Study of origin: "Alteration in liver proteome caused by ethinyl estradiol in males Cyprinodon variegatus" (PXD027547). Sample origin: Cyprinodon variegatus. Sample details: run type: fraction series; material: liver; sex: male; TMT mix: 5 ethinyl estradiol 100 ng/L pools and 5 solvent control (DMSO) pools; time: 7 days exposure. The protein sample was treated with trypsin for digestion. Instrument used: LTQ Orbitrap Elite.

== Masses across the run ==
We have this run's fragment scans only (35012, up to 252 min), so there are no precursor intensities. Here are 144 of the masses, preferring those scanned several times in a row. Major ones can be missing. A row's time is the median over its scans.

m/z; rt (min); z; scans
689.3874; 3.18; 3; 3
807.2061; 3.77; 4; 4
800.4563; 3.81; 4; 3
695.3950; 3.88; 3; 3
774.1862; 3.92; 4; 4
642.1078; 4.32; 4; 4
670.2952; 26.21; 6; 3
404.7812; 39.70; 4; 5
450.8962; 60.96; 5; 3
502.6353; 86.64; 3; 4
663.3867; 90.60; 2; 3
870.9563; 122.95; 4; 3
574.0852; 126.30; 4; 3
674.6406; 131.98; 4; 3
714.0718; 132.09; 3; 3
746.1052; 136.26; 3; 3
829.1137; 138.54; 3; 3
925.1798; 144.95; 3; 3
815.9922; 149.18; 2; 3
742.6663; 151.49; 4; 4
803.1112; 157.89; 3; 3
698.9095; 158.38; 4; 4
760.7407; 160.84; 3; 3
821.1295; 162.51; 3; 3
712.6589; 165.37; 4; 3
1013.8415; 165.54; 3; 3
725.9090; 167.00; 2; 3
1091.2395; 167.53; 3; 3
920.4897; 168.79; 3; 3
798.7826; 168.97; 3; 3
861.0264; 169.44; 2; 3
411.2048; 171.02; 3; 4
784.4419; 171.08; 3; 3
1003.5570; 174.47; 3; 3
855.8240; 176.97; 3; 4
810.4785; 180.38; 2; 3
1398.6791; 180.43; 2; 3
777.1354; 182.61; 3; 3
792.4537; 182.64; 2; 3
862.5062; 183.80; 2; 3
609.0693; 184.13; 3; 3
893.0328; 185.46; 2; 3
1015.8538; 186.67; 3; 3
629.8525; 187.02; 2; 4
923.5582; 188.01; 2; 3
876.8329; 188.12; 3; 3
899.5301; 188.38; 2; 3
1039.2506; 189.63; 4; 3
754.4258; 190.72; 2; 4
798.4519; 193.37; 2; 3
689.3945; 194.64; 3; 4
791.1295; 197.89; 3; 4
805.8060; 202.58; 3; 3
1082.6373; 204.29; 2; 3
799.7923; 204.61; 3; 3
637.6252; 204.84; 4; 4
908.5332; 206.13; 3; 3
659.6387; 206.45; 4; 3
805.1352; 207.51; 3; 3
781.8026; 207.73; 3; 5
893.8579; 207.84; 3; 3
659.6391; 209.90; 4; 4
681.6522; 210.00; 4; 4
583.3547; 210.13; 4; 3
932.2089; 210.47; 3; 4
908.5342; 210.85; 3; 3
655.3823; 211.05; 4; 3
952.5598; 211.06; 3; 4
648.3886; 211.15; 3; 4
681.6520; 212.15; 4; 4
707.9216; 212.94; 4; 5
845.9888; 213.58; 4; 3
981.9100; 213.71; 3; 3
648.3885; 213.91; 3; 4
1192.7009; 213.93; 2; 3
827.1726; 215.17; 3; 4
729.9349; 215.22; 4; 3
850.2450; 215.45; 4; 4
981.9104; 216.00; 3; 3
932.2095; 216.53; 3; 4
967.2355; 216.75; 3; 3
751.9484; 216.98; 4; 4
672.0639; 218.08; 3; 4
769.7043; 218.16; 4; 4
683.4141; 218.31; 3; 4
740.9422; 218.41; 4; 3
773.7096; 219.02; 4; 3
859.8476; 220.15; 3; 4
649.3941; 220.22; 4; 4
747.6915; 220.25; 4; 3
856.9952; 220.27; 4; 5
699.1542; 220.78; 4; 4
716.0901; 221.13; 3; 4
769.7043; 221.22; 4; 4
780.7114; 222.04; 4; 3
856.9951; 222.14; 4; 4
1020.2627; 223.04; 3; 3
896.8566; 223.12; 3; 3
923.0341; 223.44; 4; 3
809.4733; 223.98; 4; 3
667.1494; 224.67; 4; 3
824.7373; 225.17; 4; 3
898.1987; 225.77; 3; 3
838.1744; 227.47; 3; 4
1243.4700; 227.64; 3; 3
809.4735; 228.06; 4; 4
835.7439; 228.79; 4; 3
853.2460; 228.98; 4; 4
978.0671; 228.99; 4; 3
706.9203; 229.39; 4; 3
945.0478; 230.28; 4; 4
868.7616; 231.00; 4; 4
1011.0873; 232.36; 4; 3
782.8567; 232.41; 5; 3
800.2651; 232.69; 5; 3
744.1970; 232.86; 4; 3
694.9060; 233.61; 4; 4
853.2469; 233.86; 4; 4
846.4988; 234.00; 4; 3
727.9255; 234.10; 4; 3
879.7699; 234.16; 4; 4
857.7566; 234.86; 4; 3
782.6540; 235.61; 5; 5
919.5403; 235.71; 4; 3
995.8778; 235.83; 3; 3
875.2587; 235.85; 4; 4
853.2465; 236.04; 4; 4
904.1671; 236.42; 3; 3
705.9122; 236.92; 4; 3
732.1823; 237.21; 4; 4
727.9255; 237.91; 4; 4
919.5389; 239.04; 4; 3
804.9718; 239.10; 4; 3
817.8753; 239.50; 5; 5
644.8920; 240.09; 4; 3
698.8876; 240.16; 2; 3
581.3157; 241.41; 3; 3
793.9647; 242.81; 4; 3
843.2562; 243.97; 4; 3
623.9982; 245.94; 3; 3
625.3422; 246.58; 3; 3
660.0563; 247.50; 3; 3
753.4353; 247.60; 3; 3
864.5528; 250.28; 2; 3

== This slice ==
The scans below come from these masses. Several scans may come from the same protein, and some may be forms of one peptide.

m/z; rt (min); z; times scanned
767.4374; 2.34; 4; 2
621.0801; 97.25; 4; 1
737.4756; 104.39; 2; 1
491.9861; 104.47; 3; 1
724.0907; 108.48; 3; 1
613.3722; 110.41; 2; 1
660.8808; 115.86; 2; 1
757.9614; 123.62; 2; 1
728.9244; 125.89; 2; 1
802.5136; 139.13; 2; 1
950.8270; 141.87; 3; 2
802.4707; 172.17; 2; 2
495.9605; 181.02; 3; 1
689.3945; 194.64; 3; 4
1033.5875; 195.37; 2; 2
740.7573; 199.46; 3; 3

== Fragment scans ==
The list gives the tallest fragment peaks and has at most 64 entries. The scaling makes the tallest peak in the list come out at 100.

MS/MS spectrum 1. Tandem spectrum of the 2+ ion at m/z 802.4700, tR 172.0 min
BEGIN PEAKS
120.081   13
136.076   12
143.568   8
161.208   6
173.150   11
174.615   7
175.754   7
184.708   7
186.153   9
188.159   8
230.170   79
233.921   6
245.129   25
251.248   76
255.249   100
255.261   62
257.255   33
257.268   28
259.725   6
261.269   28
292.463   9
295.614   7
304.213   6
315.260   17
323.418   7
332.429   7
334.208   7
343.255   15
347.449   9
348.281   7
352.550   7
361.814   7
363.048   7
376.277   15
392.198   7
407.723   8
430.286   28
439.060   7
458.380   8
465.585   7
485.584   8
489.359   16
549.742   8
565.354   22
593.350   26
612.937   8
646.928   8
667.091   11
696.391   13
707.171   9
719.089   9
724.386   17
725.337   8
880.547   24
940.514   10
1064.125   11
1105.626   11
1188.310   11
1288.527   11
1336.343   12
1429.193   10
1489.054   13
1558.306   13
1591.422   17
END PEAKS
Candidate sequences:
1. (+229.16)-LSYMPFFIK(+229.16), 99%
Source protein: Dihydrolipoamide acetyltransferase component of pyruvate dehydrogenase complex (A0A3Q2D7W0)
Assignments:
ion	m/z
immonium F	120.081
immonium Y	136.076
whole tag	230.170
a1+	315.260
b1+	343.255
y1+	376.277
b2+	430.286
y2+	489.359
a3+	565.354
b3+	593.350
a4+	696.391
b4+	724.386
y5+	880.547

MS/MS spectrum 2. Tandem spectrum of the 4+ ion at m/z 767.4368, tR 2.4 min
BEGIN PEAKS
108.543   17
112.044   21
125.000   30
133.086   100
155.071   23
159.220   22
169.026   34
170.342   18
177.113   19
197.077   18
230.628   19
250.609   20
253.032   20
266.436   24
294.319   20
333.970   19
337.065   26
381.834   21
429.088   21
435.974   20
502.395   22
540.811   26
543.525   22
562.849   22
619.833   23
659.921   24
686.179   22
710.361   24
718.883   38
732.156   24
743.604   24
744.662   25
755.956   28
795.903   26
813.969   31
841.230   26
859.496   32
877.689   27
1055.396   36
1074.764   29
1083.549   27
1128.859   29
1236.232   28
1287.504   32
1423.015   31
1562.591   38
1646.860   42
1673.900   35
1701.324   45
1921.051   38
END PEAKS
Candidate sequences: unknown

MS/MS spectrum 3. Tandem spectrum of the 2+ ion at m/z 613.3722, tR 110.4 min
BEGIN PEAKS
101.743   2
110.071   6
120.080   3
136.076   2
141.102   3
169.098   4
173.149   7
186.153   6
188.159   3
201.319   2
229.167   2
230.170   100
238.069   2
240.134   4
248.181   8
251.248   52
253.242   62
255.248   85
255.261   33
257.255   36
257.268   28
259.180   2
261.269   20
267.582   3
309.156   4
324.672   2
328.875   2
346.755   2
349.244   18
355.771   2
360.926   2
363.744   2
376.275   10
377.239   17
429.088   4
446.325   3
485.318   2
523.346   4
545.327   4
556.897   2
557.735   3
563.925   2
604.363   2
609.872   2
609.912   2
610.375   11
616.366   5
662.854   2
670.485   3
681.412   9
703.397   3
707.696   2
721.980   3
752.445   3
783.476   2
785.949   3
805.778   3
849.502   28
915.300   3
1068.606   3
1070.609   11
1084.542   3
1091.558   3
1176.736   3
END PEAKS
Candidate sequences:
1. (+229.16)-FPAASFK(+229.16), 99%
Source protein: Ribonuclease H1 (A0A3Q2DAG7)
Assignments:
ion	m/z
immonium F	120.080
whole tag	230.170
a1+	349.244
y1+	376.275
b1+	377.239
y2+	523.346
b3+	545.327
precursor-H2O++	604.363
y3+	610.375
b4+	616.366
y4+	681.412
b5+	703.397
y5+	752.445
y6+	849.502

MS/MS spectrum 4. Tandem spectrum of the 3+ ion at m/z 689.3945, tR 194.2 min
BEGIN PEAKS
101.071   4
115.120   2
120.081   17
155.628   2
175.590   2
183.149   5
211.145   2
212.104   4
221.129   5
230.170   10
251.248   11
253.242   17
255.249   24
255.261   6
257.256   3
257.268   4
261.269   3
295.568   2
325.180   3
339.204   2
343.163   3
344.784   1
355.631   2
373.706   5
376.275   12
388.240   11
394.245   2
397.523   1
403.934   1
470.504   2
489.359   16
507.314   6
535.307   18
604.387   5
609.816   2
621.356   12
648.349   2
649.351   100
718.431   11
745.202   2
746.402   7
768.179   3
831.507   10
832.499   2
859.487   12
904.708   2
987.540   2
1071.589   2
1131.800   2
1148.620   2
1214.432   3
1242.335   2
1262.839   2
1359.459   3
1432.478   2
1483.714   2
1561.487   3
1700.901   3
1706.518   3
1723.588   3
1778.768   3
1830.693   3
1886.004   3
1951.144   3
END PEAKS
Candidate sequences:
1. (+229.16)-TGFNPLQTFLNDIK(+229.16), 99%
Source protein: Serpin domain-containing protein (A0A3Q2DLZ7)
Assignments:
ion	m/z
immonium Q	101.071
immonium F	120.081
internal PL-CO	183.149
internal PL	211.145
internal NP	212.104
whole tag	230.170
internal PLQ	339.204
internal LND	343.163
y1+	376.275
b2+	388.240
y2+	489.359
a3+	507.314
b3+	535.307
y3+	604.387
a4+	621.356
b4+	649.351
y4+	718.431
b5+	746.402
y5+	831.507
b6+	859.487
b7+	987.540

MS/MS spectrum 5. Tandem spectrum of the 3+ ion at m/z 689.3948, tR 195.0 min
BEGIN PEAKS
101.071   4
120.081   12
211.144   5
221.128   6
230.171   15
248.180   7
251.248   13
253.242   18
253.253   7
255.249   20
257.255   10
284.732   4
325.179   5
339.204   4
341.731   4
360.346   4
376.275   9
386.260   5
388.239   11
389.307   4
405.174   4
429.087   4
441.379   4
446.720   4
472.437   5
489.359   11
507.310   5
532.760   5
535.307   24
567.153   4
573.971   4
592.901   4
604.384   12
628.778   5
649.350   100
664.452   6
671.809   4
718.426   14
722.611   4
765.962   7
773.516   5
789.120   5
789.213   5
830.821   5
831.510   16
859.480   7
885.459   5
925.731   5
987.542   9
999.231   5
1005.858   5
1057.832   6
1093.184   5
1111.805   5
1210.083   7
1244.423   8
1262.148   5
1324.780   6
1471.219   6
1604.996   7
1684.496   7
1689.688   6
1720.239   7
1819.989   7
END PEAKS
Same precursor as scan 4. The peaks in common include scan 4's b4+, b6+, b7+, y1+, y2+, y3+, y4+ and y5+.
Candidate sequences:
1. (+229.16)-TGFNPLQTFLNDIK(+229.16), 99%
Source protein: Serpin domain-containing protein (A0A3Q2DLZ7)
Assignments:
ion	m/z
immonium Q	101.071
immonium F	120.081
internal PL	211.144
whole tag	230.171
internal PLQ	339.204
y1+	376.275
b2+	388.239
y2+	489.359
a3+	507.310
b3+	535.307
y3+	604.384
b4+	649.350
y4+	718.426
y5+	831.510
b6+	859.480
b7+	987.542

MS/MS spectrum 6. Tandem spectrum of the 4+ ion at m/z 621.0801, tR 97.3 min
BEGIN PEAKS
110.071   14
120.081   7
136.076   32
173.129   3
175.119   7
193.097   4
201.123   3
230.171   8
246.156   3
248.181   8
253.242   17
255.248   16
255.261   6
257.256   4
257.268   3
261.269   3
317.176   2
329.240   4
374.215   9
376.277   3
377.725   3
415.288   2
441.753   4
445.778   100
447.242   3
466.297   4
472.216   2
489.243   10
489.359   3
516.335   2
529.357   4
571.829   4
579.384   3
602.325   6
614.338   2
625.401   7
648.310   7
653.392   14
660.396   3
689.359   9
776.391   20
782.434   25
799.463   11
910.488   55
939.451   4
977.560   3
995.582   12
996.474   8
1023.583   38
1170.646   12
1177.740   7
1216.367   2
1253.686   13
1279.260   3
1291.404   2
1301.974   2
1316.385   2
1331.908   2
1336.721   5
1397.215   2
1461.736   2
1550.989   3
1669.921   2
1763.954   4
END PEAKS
Candidate sequences:
1. GK(+229.16)THEQLFTTLGYSSLDQAR, 99%
Source protein: Serpin domain-containing protein (A0A3Q2DLZ7)
Assignments:
ion	m/z
immonium H	110.071
immonium F	120.081
immonium Y	136.076
internal SL-CO	173.129
y1+	175.119
internal SL	201.123
whole tag	230.171
y2+	246.156
y3+	374.215
b2+	415.288
b6-NH3++	447.242
y4-NH3+	472.216
y4+	489.243
b3+	516.335
y5+	602.325
a4+	625.401
b4+	653.392
y6+	689.359
y7+	776.391
b5+	782.434
b6+	910.488
y8+	939.451
a7+	995.582
y9+	996.474
b7+	1023.583
b8+	1170.646
b9-H2O+	1253.686

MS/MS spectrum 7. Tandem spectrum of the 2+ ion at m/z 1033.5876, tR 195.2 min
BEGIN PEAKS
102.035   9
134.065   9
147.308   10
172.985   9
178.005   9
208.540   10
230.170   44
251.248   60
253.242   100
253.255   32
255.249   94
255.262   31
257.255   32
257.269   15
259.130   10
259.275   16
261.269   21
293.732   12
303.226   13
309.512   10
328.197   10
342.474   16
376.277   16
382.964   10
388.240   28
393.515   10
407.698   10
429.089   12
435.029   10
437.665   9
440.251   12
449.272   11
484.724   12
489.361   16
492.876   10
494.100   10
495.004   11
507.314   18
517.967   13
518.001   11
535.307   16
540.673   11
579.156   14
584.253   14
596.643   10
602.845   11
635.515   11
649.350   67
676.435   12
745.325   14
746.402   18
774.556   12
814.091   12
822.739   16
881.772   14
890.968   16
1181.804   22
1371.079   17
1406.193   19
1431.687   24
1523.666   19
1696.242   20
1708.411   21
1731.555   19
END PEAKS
Same neutral mass as scan 4, in a different charge state. Shared peaks include that scan's b2+, b3+, b4+, b5+, y1+ and y2+.
Candidate sequences:
1. (+229.16)-TGFNPLQTFLNDIK(+229.16), 90%
Source protein: Serpin domain-containing protein (A0A3Q2DLZ7)
Assignments:
ion	m/z
whole tag	230.170
a1+	303.226
y1+	376.277
b2+	388.240
y2+	489.361
a3+	507.314
b3+	535.307
b4+	649.350
b5+	746.402

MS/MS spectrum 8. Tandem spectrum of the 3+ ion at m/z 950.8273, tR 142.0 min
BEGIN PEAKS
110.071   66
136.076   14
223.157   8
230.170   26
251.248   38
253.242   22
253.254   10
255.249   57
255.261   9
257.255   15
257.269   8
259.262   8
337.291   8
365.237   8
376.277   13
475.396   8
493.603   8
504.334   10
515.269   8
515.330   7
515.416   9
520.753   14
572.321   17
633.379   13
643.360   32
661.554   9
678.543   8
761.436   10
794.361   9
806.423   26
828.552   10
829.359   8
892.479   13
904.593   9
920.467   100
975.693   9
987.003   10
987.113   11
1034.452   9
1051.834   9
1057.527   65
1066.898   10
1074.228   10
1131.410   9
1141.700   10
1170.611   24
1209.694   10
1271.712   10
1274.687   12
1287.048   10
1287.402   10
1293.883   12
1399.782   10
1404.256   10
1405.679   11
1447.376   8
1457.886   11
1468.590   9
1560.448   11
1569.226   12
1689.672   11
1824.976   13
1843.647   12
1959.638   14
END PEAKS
Candidate sequences:
1. (+229.16)-VNEAYNHLFQMLGQSQQEQK(+229.16), 99%
Source protein: Serpin domain-containing protein (A0A3Q2DLZ7)
Assignments:
ion	m/z
immonium H	110.071
immonium Y	136.076
whole tag	230.170
y1+	376.277
y2+	504.334
b7-NH3++	520.753
b3+	572.321
y3+	633.379
b4+	643.360
y4+	761.436
b5+	806.423
a6+	892.479
b6+	920.467
b7+	1057.527
b8+	1170.611
y9+	1274.687

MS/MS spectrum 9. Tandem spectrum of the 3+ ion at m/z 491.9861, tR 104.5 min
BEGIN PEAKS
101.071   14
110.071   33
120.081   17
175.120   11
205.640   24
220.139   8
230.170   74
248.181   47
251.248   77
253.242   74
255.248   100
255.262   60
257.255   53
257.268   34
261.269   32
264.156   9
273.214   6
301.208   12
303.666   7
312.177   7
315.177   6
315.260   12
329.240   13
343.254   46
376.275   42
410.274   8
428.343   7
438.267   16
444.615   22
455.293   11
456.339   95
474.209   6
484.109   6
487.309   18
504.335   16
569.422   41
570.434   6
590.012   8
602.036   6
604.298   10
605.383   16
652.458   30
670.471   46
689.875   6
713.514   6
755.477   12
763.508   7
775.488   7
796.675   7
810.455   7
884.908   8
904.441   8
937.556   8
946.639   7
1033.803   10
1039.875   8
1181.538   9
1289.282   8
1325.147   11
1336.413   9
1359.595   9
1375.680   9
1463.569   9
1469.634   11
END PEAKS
Candidate sequences:
1. (+229.16)-LLITAQTQK(+229.16), 99%
Source protein: Erlin-1 (A0A3Q2CD34)
Assignments:
ion	m/z
immonium Q	101.071
whole tag	230.170
a1+	315.260
b1+	343.254
y1+	376.275
a2+	428.343
b2+	456.339
y2-NH3+	487.309
y2+	504.335
b3+	569.422
y3+	605.383
b4-H2O+	652.458
b4+	670.471

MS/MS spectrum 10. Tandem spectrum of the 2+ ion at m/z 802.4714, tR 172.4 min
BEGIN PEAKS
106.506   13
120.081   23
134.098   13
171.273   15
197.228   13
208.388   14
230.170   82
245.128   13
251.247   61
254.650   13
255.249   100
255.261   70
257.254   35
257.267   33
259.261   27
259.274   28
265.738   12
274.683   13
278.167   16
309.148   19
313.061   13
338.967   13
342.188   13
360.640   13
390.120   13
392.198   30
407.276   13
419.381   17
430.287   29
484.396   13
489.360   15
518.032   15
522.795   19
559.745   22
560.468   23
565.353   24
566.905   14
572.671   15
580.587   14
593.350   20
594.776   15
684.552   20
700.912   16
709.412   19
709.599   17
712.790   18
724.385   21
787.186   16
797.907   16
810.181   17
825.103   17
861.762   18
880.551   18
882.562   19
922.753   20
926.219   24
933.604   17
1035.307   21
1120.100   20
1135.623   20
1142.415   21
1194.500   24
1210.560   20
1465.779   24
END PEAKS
The same precursor as scan 1 and at about the same time. The peaks in common include that scan's b2+, b3+, b4+, y2+ and y5+.
Candidate sequences:
1. (+229.16)-LSYMPFFIK(+229.16), 90%
Source protein: Dihydrolipoamide acetyltransferase component of pyruvate dehydrogenase complex (A0A3Q2D7W0)
Assignments:
ion	m/z
immonium F	120.081
whole tag	230.170
b2+	430.287
y2+	489.360
a3+	565.353
b3+	593.350
b4+	724.385
y5+	880.551

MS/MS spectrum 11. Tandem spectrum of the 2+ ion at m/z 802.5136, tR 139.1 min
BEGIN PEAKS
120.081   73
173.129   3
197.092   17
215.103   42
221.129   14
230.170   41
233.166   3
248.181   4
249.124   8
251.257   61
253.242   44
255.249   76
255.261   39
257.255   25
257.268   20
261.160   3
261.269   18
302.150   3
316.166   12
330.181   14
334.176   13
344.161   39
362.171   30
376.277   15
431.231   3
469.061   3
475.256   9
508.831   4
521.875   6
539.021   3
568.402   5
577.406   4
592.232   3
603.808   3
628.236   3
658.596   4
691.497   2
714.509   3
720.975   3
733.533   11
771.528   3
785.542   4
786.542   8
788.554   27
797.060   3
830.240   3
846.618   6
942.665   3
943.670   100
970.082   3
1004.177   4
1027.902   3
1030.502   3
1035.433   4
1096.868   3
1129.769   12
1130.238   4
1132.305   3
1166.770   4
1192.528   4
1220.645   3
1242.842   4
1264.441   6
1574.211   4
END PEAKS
Candidate sequences:
1. (+42.01)-ATFISVPLK(+229.16)K(+229.16), 99%
Source protein: Programmed cell death 6-interacting protein (A0A3Q2CKJ8)
Assignments:
ion	m/z
immonium F	120.081
b2-H2O+	197.092
b2+	215.103
internal TF-CO	221.129
whole tag	230.170
internal FI-CO	233.166
internal TF	249.124
internal FI	261.160
a3+	334.176
b3-H2O+	344.161
b3+	362.171
y1+	376.277
b4+	475.256
y5++	521.875
internal PLK(+229.16)	568.402
y2+	733.533
y3+	846.618
y4+	943.670
y6+	1129.769

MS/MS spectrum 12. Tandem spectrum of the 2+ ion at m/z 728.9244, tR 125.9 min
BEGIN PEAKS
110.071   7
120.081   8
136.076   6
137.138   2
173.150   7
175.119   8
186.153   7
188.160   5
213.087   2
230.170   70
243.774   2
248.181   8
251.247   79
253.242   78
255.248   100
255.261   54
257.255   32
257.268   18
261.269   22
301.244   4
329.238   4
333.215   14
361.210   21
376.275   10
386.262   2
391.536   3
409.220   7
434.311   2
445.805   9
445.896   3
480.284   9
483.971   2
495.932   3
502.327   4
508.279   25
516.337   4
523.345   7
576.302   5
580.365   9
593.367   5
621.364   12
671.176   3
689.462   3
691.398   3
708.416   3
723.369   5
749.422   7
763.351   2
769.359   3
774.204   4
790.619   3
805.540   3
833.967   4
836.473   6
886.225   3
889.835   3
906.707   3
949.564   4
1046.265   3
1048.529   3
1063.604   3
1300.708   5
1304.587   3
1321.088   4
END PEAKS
Candidate sequences:
1. (+229.16)-MFLQQGFK(+229.16), 99%
Source protein: Serpin domain-containing protein (A0A3Q2DCA6)
Assignments:
ion	m/z
immonium F	120.081
whole tag	230.170
a1+	333.215
b1+	361.210
y1+	376.275
a2+	480.284
b2+	508.279
y2+	523.345
y3+	580.365
a3+	593.367
b3+	621.364
y4-NH3+	691.398
y4+	708.416
b4+	749.422
y5+	836.473
y6+	949.564
Probably mixed in: (+229.16)-VC(+57.02)SFLPDAYR, charge 2, m/z 728.88; its peaks: y1+ 175.119, y3+ 409.220, b3+ 576.302, b4+ 723.369, b7+ 1048.529

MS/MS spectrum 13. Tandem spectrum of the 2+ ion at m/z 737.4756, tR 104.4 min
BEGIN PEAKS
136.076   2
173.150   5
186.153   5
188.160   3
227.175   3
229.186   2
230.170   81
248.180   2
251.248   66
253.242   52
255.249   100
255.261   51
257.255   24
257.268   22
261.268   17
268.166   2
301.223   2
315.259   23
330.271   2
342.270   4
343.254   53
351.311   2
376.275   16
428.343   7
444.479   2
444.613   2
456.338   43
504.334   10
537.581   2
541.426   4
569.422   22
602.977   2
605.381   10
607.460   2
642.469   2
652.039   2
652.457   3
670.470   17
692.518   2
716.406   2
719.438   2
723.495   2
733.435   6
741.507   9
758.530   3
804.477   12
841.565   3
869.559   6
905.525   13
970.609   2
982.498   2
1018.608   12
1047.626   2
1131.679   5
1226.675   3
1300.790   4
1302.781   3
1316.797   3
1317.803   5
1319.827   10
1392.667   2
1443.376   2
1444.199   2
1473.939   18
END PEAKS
The same neutral mass as scan 9, in a different charge state and at about the same time. The peaks in common include scan 9's b1+, b2+, b3+, b4+, y1+, y2+ and y3+.
Candidate sequences:
1. (+229.16)-LLITAQTQK(+229.16), 99%
Source protein: Erlin-1 (A0A3Q2CD34)
Assignments:
ion	m/z
whole tag	230.170
a1+	315.259
b1+	343.254
y1+	376.275
a2+	428.343
b2+	456.338
y2+	504.334
a3+	541.426
b3+	569.422
y3+	605.381
b4-H2O+	652.457
b4+	670.470
y4-NH3+	716.406
b5-H2O+	723.495
y4+	733.435
b5+	741.507
y5+	804.477
a6+	841.565
b6+	869.559
y6+	905.525
b7+	970.609
y7+	1018.608
precursor+	1473.939

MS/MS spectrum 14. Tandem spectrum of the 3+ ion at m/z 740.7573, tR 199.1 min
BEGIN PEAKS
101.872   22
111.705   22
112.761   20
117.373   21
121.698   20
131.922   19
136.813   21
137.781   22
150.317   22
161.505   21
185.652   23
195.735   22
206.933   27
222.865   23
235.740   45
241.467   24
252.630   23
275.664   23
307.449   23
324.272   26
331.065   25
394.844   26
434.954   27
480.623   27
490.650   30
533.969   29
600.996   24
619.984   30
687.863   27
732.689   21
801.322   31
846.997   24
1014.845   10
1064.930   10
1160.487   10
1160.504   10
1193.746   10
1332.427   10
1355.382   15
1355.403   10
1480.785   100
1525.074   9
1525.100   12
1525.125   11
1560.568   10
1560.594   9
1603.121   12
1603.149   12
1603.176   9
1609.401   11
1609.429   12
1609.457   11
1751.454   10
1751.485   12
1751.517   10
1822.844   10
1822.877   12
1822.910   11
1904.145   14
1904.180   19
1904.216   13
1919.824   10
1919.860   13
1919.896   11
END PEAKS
Candidate sequences: no peptide assigned

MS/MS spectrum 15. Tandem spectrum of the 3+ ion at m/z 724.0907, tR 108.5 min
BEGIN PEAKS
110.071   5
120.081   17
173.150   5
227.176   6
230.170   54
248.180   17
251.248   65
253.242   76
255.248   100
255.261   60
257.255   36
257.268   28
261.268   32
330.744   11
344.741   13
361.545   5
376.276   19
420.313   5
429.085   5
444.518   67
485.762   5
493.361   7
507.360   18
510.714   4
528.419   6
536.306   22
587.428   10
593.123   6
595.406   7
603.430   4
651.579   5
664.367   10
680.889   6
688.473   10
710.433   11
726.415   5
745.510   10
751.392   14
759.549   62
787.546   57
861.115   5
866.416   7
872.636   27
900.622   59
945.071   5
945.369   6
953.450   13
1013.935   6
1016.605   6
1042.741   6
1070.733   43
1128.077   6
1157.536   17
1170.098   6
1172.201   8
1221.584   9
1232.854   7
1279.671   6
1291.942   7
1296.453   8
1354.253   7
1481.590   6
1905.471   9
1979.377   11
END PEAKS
Candidate sequences:
1. (+229.16)-K(+229.16)TVLLGFSDSQC(+57.02)K(+229.16), 99%
Source protein: Glyoxalase domain-containing protein 4 (A0A3Q2G1X4)
Assignments:
ion	m/z
immonium F	120.081
whole tag	230.170
b2++	344.741
y1+	376.276
b5++	507.360
y2+	536.306
b1+	587.428
y3+	664.367
b2+	688.473
b9++	710.433
y4+	751.392
a3+	759.549
b3+	787.546
y5+	866.416
a4+	872.636
b4+	900.622
y6+	953.450
a6+	1042.741
b6+	1070.733
y8+	1157.536

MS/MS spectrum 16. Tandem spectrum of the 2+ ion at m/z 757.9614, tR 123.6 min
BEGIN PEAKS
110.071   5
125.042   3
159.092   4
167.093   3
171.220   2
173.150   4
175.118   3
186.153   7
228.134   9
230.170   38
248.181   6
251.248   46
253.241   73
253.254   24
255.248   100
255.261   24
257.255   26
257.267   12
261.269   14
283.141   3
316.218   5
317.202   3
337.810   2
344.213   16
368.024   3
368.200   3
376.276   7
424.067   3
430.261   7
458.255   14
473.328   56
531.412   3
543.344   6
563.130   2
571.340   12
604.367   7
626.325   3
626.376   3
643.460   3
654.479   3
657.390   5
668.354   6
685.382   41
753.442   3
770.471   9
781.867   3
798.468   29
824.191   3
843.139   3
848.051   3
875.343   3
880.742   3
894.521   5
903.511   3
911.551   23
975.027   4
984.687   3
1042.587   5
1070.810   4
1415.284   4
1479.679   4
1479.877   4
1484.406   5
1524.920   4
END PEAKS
Candidate sequences:
1. (+229.16)-NNLNLLMPK(+229.16), 99%
Source protein: Serpin domain-containing protein (A0A3Q2DLZ7)
Assignments:
ion	m/z
whole tag	230.170
a1+	316.218
b1+	344.213
y1+	376.276
a2+	430.261
b2+	458.255
y2+	473.328
a3+	543.344
b3+	571.340
y3+	604.367
a4+	657.390
b4-NH3+	668.354
b4+	685.382
a5+	770.471
b5+	798.468
b6-NH3+	894.521
b6+	911.551
b7+	1042.587

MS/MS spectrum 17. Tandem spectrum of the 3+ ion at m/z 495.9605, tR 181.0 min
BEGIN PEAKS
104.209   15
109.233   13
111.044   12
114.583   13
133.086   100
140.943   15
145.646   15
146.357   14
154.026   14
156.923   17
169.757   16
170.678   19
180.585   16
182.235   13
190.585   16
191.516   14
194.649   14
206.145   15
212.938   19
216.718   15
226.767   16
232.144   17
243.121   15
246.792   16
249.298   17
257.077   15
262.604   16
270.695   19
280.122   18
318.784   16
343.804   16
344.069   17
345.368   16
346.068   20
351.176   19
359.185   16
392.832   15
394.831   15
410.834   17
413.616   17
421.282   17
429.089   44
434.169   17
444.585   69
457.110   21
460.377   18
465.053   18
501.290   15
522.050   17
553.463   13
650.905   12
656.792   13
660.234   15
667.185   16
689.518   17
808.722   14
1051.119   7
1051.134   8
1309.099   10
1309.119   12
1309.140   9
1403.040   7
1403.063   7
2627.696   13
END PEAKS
Candidate sequences: unidentified

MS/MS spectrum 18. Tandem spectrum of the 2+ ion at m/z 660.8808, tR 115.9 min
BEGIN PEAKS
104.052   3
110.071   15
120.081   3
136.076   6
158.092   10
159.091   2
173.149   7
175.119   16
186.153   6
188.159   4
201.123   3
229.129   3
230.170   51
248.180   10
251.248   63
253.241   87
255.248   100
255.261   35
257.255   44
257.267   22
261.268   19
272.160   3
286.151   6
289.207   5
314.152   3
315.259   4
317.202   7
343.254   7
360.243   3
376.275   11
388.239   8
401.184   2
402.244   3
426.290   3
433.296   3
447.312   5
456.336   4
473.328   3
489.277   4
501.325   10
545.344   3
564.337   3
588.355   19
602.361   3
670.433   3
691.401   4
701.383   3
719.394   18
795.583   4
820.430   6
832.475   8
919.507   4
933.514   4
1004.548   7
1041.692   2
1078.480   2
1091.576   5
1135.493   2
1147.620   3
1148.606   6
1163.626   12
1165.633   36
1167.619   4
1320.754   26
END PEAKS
Candidate sequences:
1. (+229.16)-SALSMLSVGAR, 99%
Source protein: Serpin domain-containing protein (A0A3Q2DLZ7)
Assignments:
ion	m/z
immonium M	104.052
y1-NH3+	158.092
y1+	175.119
y2-NH3+	229.129
whole tag	230.170
y3-NH3+	286.151
a1+	289.207
b1+	317.202
a2+	360.243
b2+	388.239
y4+	402.244
a3+	473.328
y5+	489.277
b3+	501.325
b4+	588.355
y6+	602.361
a5+	691.401
b5-H2O+	701.383
b5+	719.394
y8+	820.430
b6+	832.475
b7+	919.507
y9+	933.514
y10+	1004.548
precursor+	1320.754

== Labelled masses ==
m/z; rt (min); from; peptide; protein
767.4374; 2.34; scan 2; unlabelled; -
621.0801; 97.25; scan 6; GK(+229.16)THEQLFTTLGYSSLDQAR; Serpin domain-containing protein (A0A3Q2DLZ7)
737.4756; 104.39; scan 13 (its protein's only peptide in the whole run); (+229.16)-LLITAQTQK(+229.16); Erlin-1 (A0A3Q2CD34) (rests on one peptide)
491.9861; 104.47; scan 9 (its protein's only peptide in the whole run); (+229.16)-LLITAQTQK(+229.16); Erlin-1 (A0A3Q2CD34) (rests on one peptide)
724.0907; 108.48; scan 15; (+229.16)-K(+229.16)TVLLGFSDSQC(+57.02)K(+229.16); Glyoxalase domain-containing protein 4 (A0A3Q2G1X4)
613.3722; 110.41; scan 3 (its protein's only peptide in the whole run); (+229.16)-FPAASFK(+229.16); Ribonuclease H1 (A0A3Q2DAG7) (rests on one peptide)
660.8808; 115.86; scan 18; (+229.16)-SALSMLSVGAR; Serpin domain-containing protein (A0A3Q2DLZ7)
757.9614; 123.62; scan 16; (+229.16)-NNLNLLMPK(+229.16); Serpin domain-containing protein (A0A3Q2DLZ7)
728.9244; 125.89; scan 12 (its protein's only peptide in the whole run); (+229.16)-MFLQQGFK(+229.16); Serpin domain-containing protein (A0A3Q2DCA6) (rests on one peptide)
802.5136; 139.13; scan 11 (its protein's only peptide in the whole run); (+42.01)-ATFISVPLK(+229.16)K(+229.16); Programmed cell death 6-interacting protein (A0A3Q2CKJ8) (rests on one peptide)
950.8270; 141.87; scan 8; (+229.16)-VNEAYNHLFQMLGQSQQEQK(+229.16); Serpin domain-containing protein (A0A3Q2DLZ7)
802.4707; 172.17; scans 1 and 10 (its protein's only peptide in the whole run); (+229.16)-LSYMPFFIK(+229.16); Dihydrolipoamide acetyltransferase component of pyruvate dehydrogenase complex (A0A3Q2D7W0) (rests on one peptide)
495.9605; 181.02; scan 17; unlabelled; -
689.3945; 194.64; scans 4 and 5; (+229.16)-TGFNPLQTFLNDIK(+229.16); Serpin domain-containing protein (A0A3Q2DLZ7)
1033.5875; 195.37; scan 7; (+229.16)-TGFNPLQTFLNDIK(+229.16); Serpin domain-containing protein (A0A3Q2DLZ7)
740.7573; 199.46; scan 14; unlabelled; -

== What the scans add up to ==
- Scans 4, 5, 6, 7, 8, 16 and 18: 5 peptides of Serpin domain-containing protein (A0A3Q2DLZ7). These scans cover residues 73-123, 134-147 and 294-302 of its 406 residues.